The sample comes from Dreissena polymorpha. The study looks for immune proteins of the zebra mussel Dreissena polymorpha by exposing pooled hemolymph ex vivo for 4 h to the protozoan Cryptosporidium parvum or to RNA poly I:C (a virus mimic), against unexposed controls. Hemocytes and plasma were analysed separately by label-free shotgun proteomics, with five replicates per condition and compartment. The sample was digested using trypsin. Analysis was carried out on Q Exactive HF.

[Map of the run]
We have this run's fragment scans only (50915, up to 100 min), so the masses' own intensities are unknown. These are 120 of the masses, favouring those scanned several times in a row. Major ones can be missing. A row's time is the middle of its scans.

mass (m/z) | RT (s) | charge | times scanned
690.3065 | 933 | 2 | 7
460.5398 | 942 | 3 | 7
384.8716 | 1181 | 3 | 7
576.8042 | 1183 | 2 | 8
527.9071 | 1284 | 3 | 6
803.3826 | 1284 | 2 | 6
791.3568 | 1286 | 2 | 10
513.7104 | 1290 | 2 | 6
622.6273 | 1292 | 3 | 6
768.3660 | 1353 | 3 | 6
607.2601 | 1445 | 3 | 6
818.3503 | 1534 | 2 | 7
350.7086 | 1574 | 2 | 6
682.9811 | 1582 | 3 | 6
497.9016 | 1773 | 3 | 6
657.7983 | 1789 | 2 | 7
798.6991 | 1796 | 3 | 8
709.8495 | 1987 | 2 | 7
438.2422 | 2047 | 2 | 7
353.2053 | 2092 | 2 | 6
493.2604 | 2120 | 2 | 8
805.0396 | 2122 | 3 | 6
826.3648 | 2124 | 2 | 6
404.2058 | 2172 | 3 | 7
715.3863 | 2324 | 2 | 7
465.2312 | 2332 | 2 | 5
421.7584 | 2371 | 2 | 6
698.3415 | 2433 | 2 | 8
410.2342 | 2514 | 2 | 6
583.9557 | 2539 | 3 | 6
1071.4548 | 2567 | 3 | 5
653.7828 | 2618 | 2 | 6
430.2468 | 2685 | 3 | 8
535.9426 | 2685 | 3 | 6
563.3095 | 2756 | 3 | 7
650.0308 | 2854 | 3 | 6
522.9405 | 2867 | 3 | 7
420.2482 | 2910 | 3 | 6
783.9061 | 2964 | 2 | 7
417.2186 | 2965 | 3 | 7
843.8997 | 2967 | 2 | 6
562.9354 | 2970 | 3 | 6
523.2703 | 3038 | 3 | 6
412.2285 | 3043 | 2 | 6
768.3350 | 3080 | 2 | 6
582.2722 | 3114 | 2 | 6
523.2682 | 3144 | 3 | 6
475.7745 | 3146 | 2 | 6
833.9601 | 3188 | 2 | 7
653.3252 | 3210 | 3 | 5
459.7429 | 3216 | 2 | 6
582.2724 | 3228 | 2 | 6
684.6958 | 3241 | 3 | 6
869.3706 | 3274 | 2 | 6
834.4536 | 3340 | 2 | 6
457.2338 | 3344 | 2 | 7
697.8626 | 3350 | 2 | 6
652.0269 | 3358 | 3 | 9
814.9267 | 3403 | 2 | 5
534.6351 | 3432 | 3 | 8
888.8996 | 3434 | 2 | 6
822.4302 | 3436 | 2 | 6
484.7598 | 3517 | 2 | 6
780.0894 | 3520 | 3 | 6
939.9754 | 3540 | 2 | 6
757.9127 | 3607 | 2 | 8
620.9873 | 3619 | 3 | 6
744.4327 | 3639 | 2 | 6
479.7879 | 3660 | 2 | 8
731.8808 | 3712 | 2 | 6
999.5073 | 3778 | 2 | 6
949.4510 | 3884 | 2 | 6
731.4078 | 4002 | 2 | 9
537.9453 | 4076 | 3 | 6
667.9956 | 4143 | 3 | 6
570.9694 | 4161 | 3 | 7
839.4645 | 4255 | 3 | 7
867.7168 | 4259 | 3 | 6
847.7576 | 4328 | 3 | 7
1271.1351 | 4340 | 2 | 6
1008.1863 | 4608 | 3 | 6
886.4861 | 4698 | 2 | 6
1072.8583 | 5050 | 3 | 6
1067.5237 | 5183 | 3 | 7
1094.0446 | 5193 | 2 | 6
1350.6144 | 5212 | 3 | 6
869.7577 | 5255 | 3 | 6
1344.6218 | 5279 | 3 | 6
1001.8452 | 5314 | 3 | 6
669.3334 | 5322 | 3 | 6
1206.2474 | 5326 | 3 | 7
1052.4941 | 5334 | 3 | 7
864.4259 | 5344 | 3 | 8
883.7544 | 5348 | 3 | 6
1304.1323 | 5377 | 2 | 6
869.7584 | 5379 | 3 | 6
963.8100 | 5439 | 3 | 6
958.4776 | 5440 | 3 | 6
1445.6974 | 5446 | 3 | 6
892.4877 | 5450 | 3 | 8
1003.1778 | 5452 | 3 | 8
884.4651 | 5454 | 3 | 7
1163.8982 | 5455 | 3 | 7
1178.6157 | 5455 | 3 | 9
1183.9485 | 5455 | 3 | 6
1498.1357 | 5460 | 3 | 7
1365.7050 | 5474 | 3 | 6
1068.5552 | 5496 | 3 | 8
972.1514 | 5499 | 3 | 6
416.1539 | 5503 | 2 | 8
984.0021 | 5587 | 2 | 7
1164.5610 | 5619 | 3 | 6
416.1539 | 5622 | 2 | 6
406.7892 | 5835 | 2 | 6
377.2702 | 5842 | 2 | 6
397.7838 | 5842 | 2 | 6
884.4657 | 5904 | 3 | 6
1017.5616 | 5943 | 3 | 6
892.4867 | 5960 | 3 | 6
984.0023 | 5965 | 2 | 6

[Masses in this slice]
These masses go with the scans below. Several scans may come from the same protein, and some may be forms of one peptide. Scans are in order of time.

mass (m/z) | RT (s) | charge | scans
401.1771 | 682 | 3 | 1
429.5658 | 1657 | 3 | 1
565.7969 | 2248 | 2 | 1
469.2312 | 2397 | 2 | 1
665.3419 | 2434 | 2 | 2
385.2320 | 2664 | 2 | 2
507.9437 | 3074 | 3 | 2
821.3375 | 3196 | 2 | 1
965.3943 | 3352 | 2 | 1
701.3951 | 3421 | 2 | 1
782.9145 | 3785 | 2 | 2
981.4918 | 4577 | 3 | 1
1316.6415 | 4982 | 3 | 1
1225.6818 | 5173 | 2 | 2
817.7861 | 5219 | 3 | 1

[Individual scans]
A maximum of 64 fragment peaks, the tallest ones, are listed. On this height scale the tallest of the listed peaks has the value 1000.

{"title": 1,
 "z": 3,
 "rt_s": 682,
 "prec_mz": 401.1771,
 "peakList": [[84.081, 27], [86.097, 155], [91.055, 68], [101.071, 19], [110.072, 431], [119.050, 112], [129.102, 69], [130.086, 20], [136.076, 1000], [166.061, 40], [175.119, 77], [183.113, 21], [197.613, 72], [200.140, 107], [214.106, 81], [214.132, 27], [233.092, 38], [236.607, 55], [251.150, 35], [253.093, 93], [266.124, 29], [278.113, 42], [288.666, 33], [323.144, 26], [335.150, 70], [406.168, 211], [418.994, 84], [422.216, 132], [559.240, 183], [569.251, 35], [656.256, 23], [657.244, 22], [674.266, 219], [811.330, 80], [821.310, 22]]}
Shortlist:
1. YNIHDSHC(cam)R (99%)
Protein: Chitin-binding type-2 domain-containing protein (DPMN_086255, A0A9D4BL03)
Peak assignments:
- 175.119: y1
- 335.150: y2
- 236.607: y3^2
- 559.240: y4
- 674.266: y5
- 811.330: y6
- 406.168: y6^2
- 278.113: b2
- 656.256: y5-H2O
- 657.244: y5-NH3
- 251.150: internal IH
- 253.093: internal HD
- 86.097: L/I immonium
- 110.072: H immonium
- 136.076: Y immonium

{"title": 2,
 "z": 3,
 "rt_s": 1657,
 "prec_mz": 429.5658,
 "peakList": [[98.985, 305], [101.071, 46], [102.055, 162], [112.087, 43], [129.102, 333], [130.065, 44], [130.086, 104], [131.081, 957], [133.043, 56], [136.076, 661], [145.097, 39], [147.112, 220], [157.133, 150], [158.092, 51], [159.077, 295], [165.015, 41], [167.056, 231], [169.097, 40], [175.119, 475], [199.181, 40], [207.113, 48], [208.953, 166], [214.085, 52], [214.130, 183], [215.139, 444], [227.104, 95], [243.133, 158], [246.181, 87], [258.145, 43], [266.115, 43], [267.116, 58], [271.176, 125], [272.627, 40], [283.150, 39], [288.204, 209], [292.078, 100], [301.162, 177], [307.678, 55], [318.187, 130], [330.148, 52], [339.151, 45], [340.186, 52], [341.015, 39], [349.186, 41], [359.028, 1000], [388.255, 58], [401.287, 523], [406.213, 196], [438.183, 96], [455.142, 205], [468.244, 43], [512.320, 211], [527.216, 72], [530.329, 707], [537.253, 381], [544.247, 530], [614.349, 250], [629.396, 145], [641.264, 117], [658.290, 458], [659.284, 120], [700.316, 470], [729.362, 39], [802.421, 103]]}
Shortlist:
1. RGSQDNVEIIR (99%)
Protein: Chitin-binding type-2 domain-containing protein (DPMN_086255, A0A9D4BL03)
Peak assignments:
- 175.119: y1
- 288.204: y2
- 401.287: y3
- 530.329: y4
- 629.396: y5
- 214.130: b2
- 301.162: b3
- 544.247: b5
- 272.627: b5^2
- 658.290: b6
- 158.092: y1-NH3
- 271.176: y2-NH3
- 512.320: y4-H2O
- 283.150: b3-H2O
- 527.216: b5-NH3
- 641.264: b6-NH3
- 101.071: Q immonium
- 102.055: E immonium
- 112.087: R-NH3 immonium

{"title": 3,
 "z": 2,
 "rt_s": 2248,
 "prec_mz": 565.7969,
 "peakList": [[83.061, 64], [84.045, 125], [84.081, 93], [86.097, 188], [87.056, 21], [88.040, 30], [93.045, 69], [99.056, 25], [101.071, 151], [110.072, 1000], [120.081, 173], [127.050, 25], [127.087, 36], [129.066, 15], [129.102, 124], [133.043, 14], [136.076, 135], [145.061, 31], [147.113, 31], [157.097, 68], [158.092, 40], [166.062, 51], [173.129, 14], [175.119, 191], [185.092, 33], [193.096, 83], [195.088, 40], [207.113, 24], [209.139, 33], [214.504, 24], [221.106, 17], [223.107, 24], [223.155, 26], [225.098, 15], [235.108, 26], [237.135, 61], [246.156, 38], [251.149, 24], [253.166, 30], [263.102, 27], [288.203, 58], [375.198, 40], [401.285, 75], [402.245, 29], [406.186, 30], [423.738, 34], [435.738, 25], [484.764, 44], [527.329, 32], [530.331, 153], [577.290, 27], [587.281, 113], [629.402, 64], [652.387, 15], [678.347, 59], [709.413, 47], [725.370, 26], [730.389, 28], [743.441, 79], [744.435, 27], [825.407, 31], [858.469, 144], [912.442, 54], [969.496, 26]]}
Compared with scan 2, the neutral mass is about 156.10 Da lighter. Recurring here: that scan's y1, y2, y3, y4 and y5. Shifted by that mass: scan 2's b3 to 145.061 (b2 here).
Shortlist:
1. GSQDNVEIIR (90%)
Protein: Chitin-binding type-2 domain-containing protein (DPMN_086255, A0A9D4BL03)
Peak assignments:
- 175.119: y1
- 288.203: y2
- 401.285: y3
- 530.331: y4
- 629.402: y5
- 743.441: y6
- 858.469: y7
- 145.061: b2
- 158.092: y1-NH3
- 969.496: y8-NH3
- 484.764: y8-H2O^2
- 127.050: b2-H2O
- 84.045: E-H2O immonium
- 86.097: L/I immonium
- 87.056: N immonium
- 88.040: D immonium
- 101.071: Q immonium
Likely co-fragmented peptide: GYSFTTTAER (2+, m/z 566.77): y3 375.198, y5 577.290, y6 678.347, y7 825.407, y8 912.442

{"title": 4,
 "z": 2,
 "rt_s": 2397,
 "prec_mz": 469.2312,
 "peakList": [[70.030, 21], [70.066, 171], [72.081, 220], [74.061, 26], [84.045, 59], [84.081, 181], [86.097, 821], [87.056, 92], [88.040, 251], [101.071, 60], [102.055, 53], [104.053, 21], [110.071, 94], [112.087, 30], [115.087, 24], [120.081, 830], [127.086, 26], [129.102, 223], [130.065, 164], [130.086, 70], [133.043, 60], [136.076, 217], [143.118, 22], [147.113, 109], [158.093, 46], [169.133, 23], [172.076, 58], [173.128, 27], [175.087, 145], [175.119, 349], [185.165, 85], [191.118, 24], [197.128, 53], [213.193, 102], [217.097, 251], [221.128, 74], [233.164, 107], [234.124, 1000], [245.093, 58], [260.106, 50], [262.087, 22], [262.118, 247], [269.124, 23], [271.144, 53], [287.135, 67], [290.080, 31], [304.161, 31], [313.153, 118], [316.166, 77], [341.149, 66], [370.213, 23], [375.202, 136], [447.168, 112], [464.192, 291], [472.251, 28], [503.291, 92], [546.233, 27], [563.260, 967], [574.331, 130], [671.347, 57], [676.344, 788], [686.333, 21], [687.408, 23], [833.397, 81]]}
Shortlist:
1. NFIVC(cam)ER (99%)
Protein: Chitin-binding type-2 domain-containing protein (DPMN_086255, A0A9D4BL03)
Peak assignments:
- 175.119: y1
- 304.161: y2
- 464.192: y3
- 563.260: y4
- 676.344: y5
- 262.118: b2
- 375.202: b3
- 158.093: y1-NH3
- 287.135: y2-NH3
- 447.168: y3-NH3
- 546.233: y4-NH3
- 245.093: b2-NH3
- 87.056: a1
- 234.124: a2
- 260.106: internal VC(cam)
- 262.087: internal C(cam)E-CO
- 290.080: internal C(cam)E
- 72.081: V immonium
- 84.045: E-H2O immonium
- 86.097: L/I immonium
- 102.055: E immonium
- 112.087: R-NH3 immonium
- 120.081: F immonium
- 133.043: C(cam) immonium

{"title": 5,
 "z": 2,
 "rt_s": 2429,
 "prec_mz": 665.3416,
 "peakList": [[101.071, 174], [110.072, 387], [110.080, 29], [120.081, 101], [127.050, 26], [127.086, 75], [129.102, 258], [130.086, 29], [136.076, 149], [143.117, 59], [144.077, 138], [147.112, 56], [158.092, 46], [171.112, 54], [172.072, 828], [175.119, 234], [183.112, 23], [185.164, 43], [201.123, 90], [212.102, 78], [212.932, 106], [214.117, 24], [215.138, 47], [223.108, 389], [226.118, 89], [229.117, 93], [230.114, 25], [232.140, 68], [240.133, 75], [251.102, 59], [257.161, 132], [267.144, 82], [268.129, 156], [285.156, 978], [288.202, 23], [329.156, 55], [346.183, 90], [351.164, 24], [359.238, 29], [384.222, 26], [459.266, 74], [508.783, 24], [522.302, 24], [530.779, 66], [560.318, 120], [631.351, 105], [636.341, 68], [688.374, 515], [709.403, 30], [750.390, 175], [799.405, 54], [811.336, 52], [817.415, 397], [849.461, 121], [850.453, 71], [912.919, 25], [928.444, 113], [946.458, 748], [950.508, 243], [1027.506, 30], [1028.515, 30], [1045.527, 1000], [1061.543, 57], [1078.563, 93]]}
Shortlist:
1. NGIVEEGATLNGR (99%)
Protein: Chitin-binding type-2 domain-containing protein (DPMN_086255, A0A9D4BL03)
Peak assignments:
- 175.119: y1
- 232.140: y2
- 346.183: y3
- 459.266: y4
- 560.318: y5
- 631.351: y6
- 688.374: y7
- 817.415: y8
- 946.458: y9
- 1045.527: y10
- 172.072: b2
- 285.156: b3
- 384.222: b4
- 158.092: y1-NH3
- 329.156: y3-NH3
- 799.405: y8-H2O
- 928.444: y9-H2O
- 267.144: b3-H2O
- 268.129: b3-NH3
- 144.077: a2
- 257.161: a3
- 143.117: internal GI-CO
- 171.112: internal GI
- 201.123: internal VE-CO
- 212.102: internal GAT-H2O
- 215.138: internal TL
- 229.117: internal VE
- 230.114: internal GAT
Likely co-fragmented peptide: SYQTVNNYAIR (2+, m/z 664.83): b2 251.102, y2 288.202, y3 359.238, y4 522.302, y6 750.390, y7 849.461, y8 950.508, y9 1078.563

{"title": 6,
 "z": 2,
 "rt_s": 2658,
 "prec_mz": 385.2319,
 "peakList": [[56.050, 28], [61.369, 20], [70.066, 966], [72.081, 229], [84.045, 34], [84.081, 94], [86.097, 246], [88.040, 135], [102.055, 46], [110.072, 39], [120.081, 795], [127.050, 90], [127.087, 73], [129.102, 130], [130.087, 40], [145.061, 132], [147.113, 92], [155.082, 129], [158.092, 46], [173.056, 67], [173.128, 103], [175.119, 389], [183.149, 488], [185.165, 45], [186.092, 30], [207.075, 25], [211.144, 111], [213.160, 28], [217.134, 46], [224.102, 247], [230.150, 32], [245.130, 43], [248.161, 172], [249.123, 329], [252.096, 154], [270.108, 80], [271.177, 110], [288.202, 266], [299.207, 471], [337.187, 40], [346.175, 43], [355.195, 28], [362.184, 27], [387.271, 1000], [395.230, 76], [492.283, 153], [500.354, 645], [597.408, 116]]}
Shortlist:
1. DGPIVLR (95%)
Protein: Nucleoside phosphorylase domain-containing protein (DPMN_077983, A0A9D3YPN7)
Peak assignments:
- 175.119: y1
- 288.202: y2
- 387.271: y3
- 500.354: y4
- 597.408: y5
- 299.207: y5^2
- 173.056: b2
- 270.108: b3
- 158.092: y1-NH3
- 271.177: y2-NH3
- 252.096: b3-H2O
- 88.040: a1
- 145.061: a2
- 127.087: internal GP-CO
- 155.082: internal GP
- 183.149: internal PI-CO
- 185.165: internal IV-CO
- 211.144: internal PI
- 213.160: internal IV
- 70.066: P immonium
- 72.081: V immonium
- 86.097: L/I immonium

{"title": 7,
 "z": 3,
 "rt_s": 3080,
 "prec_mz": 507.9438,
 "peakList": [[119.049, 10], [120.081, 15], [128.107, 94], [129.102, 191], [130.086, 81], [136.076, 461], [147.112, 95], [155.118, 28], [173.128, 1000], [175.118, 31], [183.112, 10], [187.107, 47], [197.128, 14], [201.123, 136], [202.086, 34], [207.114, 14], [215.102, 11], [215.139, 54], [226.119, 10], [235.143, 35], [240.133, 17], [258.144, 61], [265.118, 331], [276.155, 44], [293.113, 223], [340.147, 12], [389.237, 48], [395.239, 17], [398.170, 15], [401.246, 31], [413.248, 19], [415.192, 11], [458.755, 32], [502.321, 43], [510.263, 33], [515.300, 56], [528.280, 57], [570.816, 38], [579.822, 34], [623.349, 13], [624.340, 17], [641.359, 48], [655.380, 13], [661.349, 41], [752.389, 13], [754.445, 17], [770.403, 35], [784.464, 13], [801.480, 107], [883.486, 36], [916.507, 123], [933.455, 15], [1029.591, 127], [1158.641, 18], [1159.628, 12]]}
Shortlist:
1. TVYELDGNKLLEK (99%)
Protein: Uncharacterized protein (DPMN_194090, A0A9D3Y3I4)
Peak assignments:
- 147.112: y1
- 276.155: y2
- 389.237: y3
- 502.321: y4
- 801.480: y7
- 401.246: y7^2
- 916.507: y8
- 458.755: y8^2
- 1029.591: y9
- 515.300: y9^2
- 1158.641: y10
- 579.822: y10^2
- 661.349: y11^2
- 201.123: b2
- 129.102: y1-H2O
- 130.086: y1-NH3
- 258.144: y2-H2O
- 784.464: y7-NH3
- 570.816: y10-H2O^2
- 183.112: b2-H2O
- 173.128: a2
- 265.118: internal YE-CO
- 293.113: internal YE
- 413.248: internal GNKL
- 415.192: internal DGNK
- 136.076: Y immonium

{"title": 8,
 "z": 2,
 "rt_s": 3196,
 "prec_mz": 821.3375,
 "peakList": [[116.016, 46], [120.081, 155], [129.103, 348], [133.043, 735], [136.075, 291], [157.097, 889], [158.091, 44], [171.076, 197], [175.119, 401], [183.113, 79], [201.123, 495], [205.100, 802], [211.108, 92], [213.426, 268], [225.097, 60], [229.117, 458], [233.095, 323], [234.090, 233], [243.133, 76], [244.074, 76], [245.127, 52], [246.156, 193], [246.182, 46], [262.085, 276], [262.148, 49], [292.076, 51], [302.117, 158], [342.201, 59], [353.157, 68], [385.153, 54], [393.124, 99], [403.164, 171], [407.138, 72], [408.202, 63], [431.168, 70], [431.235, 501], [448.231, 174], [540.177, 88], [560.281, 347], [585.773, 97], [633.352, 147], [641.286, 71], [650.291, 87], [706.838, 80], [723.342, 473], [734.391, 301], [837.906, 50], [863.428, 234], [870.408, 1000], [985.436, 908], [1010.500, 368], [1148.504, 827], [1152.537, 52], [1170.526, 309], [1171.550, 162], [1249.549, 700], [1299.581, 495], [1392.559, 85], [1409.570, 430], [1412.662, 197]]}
Shortlist:
1. TMC(cam)TYDFYEGQAR (99%)
Protein: Nucleoside phosphorylase domain-containing protein (DPMN_077983, A0A9D3YPN7)
Peak assignments:
- 175.119: y1
- 246.156: y2
- 431.235: y4
- 560.281: y5
- 723.342: y6
- 870.408: y7
- 985.436: y8
- 1148.504: y9
- 1249.549: y10
- 1409.570: y11
- 233.095: b2
- 393.124: b3
- 158.091: y1-NH3
- 1392.559: y11-NH3
- 205.100: a2
- 234.090: internal C(cam)T-CO
- 244.074: internal C(cam)T-H2O
- 262.085: internal C(cam)T
- 292.076: internal MC(cam)
- 540.177: internal C(cam)TYD
- 120.081: F immonium
- 133.043: C(cam) immonium
- 136.075: Y immonium
Likely co-fragmented peptide: EVIEC(cam)FETGKWSR (2+, m/z 820.89): b2 229.117, y2 262.148, b3 342.201, y3 448.231, y6 734.391, y8 1010.500, y9 1170.526, y10 1299.581, y11 1412.662

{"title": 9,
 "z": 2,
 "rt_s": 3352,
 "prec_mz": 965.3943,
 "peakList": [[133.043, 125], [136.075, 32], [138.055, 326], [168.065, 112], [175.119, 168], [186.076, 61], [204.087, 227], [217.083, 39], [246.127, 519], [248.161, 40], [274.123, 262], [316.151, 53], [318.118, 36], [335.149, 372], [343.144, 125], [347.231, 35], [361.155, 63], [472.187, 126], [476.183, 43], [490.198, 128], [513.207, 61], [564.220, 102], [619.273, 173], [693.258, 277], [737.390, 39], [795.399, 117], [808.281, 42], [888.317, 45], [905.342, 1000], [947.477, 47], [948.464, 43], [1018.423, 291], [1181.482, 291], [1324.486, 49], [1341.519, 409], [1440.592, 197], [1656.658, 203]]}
Shortlist:
1. C(pam)VSEVC(cam)YLPDENDC(cam)R (75%)
Protein: Chitin-binding type-2 domain-containing protein (DPMN_086255, A0A9D4BL03), if the peptide is right
Peak assignments:
- 175.119: y1
- 335.149: y2
- 564.220: y4
- 693.258: y5
- 808.281: y6
- 905.342: y7
- 1018.423: y8
- 1181.482: y9
- 1341.519: y10
- 1440.592: y11
- 1656.658: y13
- 274.123: b2
- 361.155: b3
- 490.198: b4
- 318.118: y2-NH3
- 888.317: y7-NH3
- 1324.486: y10-NH3
- 343.144: b3-H2O
- 472.187: b4-H2O
- 246.127: a2
- 217.083: internal SE
- 316.151: internal VSE
- 476.183: internal SEVC(cam)
- 133.043: C(cam) immonium
- 136.075: Y immonium

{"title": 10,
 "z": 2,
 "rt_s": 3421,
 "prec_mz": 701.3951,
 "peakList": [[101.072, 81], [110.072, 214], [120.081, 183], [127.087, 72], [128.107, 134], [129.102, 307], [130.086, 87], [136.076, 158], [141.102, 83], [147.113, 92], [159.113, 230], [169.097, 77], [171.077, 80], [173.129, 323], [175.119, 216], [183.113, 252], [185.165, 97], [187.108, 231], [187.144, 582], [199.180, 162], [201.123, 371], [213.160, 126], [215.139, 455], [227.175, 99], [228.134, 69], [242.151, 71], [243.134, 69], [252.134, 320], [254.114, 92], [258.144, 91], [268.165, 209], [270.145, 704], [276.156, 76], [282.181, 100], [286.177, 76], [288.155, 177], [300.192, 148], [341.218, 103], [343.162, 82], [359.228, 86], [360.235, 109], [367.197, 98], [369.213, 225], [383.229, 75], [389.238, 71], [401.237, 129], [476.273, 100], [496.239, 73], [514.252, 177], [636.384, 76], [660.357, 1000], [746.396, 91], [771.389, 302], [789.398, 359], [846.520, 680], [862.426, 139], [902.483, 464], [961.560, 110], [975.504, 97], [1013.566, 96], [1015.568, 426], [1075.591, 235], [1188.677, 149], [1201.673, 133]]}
Shortlist:
1. VTSVLIEPSSIEK (99%)
Protein: Proteasome subunit alpha type (DPMN_004024, A0A9D4RSL6)
Peak assignments:
- 147.113: y1
- 276.156: y2
- 389.238: y3
- 476.273: y4
- 660.357: y6
- 789.398: y7
- 902.483: y8
- 1015.568: y9
- 1201.673: y11
- 201.123: b2
- 288.155: b3
- 129.102: y1-H2O
- 130.086: y1-NH3
- 258.144: y2-H2O
- 771.389: y7-H2O
- 183.113: b2-H2O
- 270.145: b3-H2O
- 369.213: b4-H2O
- 173.129: a2
- 159.113: internal SV-CO
- 169.097: internal SV-H2O
- 185.165: internal VL-CO
- 187.108: internal SV
- 199.180: internal LI-CO
- 213.160: internal VL
- 215.139: internal IE-CO
- 227.175: internal LI
- 243.134: internal IE
- 282.181: internal SVL-H2O
- 300.192: internal SVL
- 401.237: internal TSVL
- 514.252: internal PSSIE

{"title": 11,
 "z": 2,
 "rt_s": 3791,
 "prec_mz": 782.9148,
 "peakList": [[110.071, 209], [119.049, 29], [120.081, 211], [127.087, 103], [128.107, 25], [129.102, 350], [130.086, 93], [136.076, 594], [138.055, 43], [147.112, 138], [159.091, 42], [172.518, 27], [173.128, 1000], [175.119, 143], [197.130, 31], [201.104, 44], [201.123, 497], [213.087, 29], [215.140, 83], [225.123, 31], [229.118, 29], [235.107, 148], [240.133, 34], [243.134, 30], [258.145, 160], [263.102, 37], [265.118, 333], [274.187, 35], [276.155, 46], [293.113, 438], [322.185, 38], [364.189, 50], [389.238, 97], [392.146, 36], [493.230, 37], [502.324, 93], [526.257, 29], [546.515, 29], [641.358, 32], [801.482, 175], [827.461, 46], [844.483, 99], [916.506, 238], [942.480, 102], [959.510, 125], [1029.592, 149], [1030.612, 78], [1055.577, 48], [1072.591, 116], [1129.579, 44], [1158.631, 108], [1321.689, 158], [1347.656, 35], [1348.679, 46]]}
Compared with scan 7, the neutral mass is about 43.01 Da heavier. Recurring here: scan 7's b2, y1, y2, y3 and y4. Shifted by that mass: scan 7's y7 to 844.483, y8 to 959.510, y9 to 1072.591.
Shortlist:
1. TVYELDGNK(carb)LLEK (85%)
Protein: Uncharacterized protein (DPMN_194090, A0A9D3Y3I4)
Peak assignments:
- 147.112: y1
- 276.155: y2
- 389.238: y3
- 502.324: y4
- 844.483: y7
- 959.510: y8
- 1072.591: y9
- 201.123: b2
- 364.189: b3
- 493.230: b4
- 129.102: y1-H2O
- 130.086: y1-NH3
- 258.145: y2-H2O
- 827.461: y7-NH3
- 942.480: y8-NH3
- 1055.577: y9-NH3
- 1347.656: y11-NH3
- 173.128: a2
- 215.140: internal EL-CO
- 225.123: internal EL-H2O
- 229.118: internal LD
- 243.134: internal EL
- 265.118: internal YE-CO
- 293.113: internal YE
- 136.076: Y immonium

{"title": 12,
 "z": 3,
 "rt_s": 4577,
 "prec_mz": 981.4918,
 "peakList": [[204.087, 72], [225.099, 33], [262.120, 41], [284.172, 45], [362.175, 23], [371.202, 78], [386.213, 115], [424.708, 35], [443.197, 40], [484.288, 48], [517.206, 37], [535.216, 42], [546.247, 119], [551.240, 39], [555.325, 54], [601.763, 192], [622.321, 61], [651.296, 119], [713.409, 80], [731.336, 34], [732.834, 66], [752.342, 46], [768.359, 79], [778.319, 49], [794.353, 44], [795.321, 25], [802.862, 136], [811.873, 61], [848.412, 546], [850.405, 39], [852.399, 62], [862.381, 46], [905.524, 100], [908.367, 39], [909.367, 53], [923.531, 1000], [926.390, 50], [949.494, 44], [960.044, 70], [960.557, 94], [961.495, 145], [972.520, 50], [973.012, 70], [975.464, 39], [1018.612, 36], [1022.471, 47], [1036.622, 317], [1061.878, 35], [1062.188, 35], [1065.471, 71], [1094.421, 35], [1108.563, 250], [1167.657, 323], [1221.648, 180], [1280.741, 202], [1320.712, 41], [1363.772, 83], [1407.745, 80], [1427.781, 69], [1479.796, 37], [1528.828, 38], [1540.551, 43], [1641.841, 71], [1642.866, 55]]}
Shortlist:
1. TPFGQQQYDHVYASVIFLPETSATSR (90%)
Protein: Chitin-binding type-2 domain-containing protein (DPMN_086255, A0A9D4BL03)
Peak assignments:
- 622.321: y6
- 848.412: y8
- 424.708: y8^2
- 961.495: y9
- 1108.563: y10
- 1221.648: y11
- 1320.712: y12
- 1407.745: y13
- 1641.841: y15
- 1065.471: b9
- 601.763: b10^2
- 651.296: b11^2
- 732.834: b12^2
- 768.359: b13^2
- 811.873: b14^2
- 802.862: b14-H2O^2
- 852.399: b15-H2O^2
- 975.464: prec-H2O^3
- 535.216: internal QQYD

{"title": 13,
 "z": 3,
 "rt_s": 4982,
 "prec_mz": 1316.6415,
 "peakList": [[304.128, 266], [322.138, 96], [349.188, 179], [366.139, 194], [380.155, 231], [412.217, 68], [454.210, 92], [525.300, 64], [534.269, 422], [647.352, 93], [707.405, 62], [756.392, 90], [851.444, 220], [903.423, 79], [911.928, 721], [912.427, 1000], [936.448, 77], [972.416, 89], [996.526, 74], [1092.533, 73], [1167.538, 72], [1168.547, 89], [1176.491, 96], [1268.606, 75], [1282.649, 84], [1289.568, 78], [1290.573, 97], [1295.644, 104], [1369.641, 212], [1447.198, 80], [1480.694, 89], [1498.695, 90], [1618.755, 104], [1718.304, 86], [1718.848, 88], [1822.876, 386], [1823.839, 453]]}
Shortlist:
1. YASVPVTGGITVAAEGLDFGGC(cam)PPMQTTSNDGFIGQMAK selected as M+3 (40%)
2. YASVPVTGGITVAAEGLDFGGC(cam)PPMQ(deam)TTSNDGFIGQMAK selected as M+2 (20%)
A deamidated peptide is hard to tell from a heavier isotope of the unmodified one.
Protein: Chitin-binding type-2 domain-containing protein (DPMN_086255, A0A9D4BL03), if the peptide is right
Peak assignments for the leading candidate:
- 349.188: y3
- 534.269: y5
- 647.352: y6
- 851.444: y8
- 1167.538: y11
- 1268.606: y12
- 1369.641: y13
- 1822.876: y17
- 911.928: y17^2
- 322.138: b3
- 1480.694: y14-NH3
- 903.423: y17-NH3^2
- 304.128: b3-H2O
- 412.217: internal PVTGG
- 454.210: internal PPMQ
- 525.300: internal PVTGGI
- 912.427: y17^2+i
- 1168.547: y11+i

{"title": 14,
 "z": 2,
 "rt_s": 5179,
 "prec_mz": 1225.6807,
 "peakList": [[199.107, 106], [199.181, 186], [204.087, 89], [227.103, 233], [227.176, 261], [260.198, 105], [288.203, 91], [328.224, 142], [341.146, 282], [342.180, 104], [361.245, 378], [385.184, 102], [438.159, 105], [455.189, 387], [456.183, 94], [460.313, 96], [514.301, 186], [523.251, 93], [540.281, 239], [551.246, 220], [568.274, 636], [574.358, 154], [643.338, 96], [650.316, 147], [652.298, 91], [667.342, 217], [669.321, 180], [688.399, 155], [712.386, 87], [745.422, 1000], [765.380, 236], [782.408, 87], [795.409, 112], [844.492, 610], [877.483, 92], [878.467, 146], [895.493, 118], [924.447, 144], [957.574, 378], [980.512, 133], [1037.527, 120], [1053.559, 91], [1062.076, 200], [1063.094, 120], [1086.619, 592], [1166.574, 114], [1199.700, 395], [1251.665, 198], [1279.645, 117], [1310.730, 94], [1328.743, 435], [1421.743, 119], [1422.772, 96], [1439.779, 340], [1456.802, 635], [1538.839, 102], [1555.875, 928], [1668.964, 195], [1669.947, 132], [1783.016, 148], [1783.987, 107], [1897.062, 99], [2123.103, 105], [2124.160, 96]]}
Shortlist:
1. LLTPENNIVQEIEIVGNNVTLK (99%)
Protein: Uncharacterized protein (DPMN_194090, A0A9D3Y3I4)
Peak assignments:
- 260.198: y2
- 361.245: y3
- 460.313: y4
- 574.358: y5
- 688.399: y6
- 745.422: y7
- 844.492: y8
- 957.574: y9
- 1086.619: y10
- 1199.700: y11
- 1328.743: y12
- 1456.802: y13
- 1555.875: y14
- 1668.964: y15
- 1783.016: y16
- 1897.062: y17
- 1062.076: y19^2
- 227.176: b2
- 328.224: b3
- 782.408: b7
- 895.493: b8
- 1251.665: b11
- 1310.730: y12-H2O
- 1439.779: y13-NH3
- 1538.839: y14-NH3
- 1053.559: y19-NH3^2
- 765.380: b7-NH3
- 877.483: b8-H2O
- 878.467: b8-NH3
- 199.181: a2
- 199.107: internal TP
- 227.103: internal PE
- 341.146: internal PEN
- 342.180: internal NNI
- 385.184: internal VGNN
- 455.189: internal PENN
- 568.274: internal PENNI
- 667.342: internal PENNIV

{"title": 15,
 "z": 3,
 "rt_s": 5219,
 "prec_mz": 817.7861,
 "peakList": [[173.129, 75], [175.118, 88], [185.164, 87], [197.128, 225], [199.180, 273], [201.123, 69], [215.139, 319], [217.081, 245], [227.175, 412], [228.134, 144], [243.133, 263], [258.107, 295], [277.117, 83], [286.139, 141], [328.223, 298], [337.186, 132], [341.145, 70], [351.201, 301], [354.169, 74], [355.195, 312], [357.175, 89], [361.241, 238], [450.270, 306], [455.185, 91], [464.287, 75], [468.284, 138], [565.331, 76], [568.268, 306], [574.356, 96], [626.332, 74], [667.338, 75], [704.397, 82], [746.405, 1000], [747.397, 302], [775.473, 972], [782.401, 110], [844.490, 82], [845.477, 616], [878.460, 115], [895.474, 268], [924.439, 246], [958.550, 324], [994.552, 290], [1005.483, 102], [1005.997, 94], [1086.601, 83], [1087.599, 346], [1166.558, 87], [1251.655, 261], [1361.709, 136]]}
Relative to scan 14, the neutral mass is about 0.99 Da heavier. The peaks in common include that scan's b2, b3, b7, b8, b11, y3 and y5. Moved by the same mass: scan 14's y7 to 746.405, y8 to 845.477, y9 to 958.550, y10 to 1087.599.
Shortlist:
1. LLTPENNIVQEIEIVGN(deam)NVTLK (90%)
Protein: Uncharacterized protein (DPMN_194090, A0A9D3Y3I4)
Peak assignments:
- 361.241: y3
- 574.356: y5
- 746.405: y7
- 845.477: y8
- 958.550: y9
- 1087.599: y10
- 227.175: b2
- 328.223: b3
- 782.401: b7
- 895.474: b8
- 994.552: b9
- 1251.655: b11
- 878.460: b8-NH3
- 199.180: a2
- 173.129: internal VT-CO
- 197.128: internal LT-H2O
- 201.123: internal VT
- 215.139: internal LT
- 228.134: internal NI
- 243.133: internal EI
- 258.107: internal QE
- 341.145: internal PEN
- 357.175: internal VQE
- 455.185: internal PENN
- 568.268: internal PENNI
- 667.338: internal PENNIV

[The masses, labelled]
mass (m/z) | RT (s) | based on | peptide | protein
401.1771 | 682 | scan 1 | YNIHDSHC(cam)R | Chitin-binding type-2 domain-containing protein (A0A9D4BL03)
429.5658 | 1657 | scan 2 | RGSQDNVEIIR | Chitin-binding type-2 domain-containing protein (A0A9D4BL03)
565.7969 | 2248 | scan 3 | GSQDNVEIIR | Chitin-binding type-2 domain-containing protein (A0A9D4BL03)
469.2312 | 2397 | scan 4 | NFIVC(cam)ER | Chitin-binding type-2 domain-containing protein (A0A9D4BL03)
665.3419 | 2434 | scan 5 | NGIVEEGATLNGR | Chitin-binding type-2 domain-containing protein (A0A9D4BL03)
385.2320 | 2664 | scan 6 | DGPIVLR | Nucleoside phosphorylase domain-containing protein (A0A9D3YPN7)
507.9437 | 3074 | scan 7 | TVYELDGNKLLEK | Uncharacterized protein (A0A9D3Y3I4)
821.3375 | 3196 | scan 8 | TMC(cam)TYDFYEGQAR | Nucleoside phosphorylase domain-containing protein (A0A9D3YPN7)
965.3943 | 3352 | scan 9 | C(pam)VSEVC(cam)YLPDENDC(cam)R (uncertain) | Chitin-binding type-2 domain-containing protein (A0A9D4BL03), if the peptide is right
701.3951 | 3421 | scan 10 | VTSVLIEPSSIEK | Proteasome subunit alpha type (A0A9D4RSL6)
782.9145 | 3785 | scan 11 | TVYELDGNK(carb)LLEK | Uncharacterized protein (A0A9D3Y3I4)
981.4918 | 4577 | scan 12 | TPFGQQQYDHVYASVIFLPETSATSR | Chitin-binding type-2 domain-containing protein (A0A9D4BL03)
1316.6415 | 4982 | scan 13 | YASVPVTGGITVAAEGLDFGGC(cam)PPMQTTSNDGFIGQMAK selected as M+3 (only a guess) | Chitin-binding type-2 domain-containing protein (A0A9D4BL03), if the peptide is right
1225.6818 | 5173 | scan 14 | LLTPENNIVQEIEIVGNNVTLK | Uncharacterized protein (A0A9D3Y3I4)
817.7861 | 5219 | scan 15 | LLTPENNIVQEIEIVGN(deam)NVTLK | Uncharacterized protein (A0A9D3Y3I4)

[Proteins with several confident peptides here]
- Scans 1, 2, 3, 4, 5 and 12: 6 peptides of Chitin-binding type-2 domain-containing protein (DPMN_086255, A0A9D4BL03). These scans cover residues 64-70, 248-256, 374-397 and 410-435 of its 606 residues. Scans 9 and 13 may belong here too.
- Scans 6 and 8: 2 peptides of Nucleoside phosphorylase domain-containing protein (DPMN_077983, A0A9D3YPN7). These scans cover residues 28-34 and 220-232 of its 323 residues.
- Scans 7, 11, 14 and 15: 2 peptides of Uncharacterized protein (DPMN_194090, A0A9D3Y3I4). These scans cover residues 39-60 and 90-102 of its 139 residues.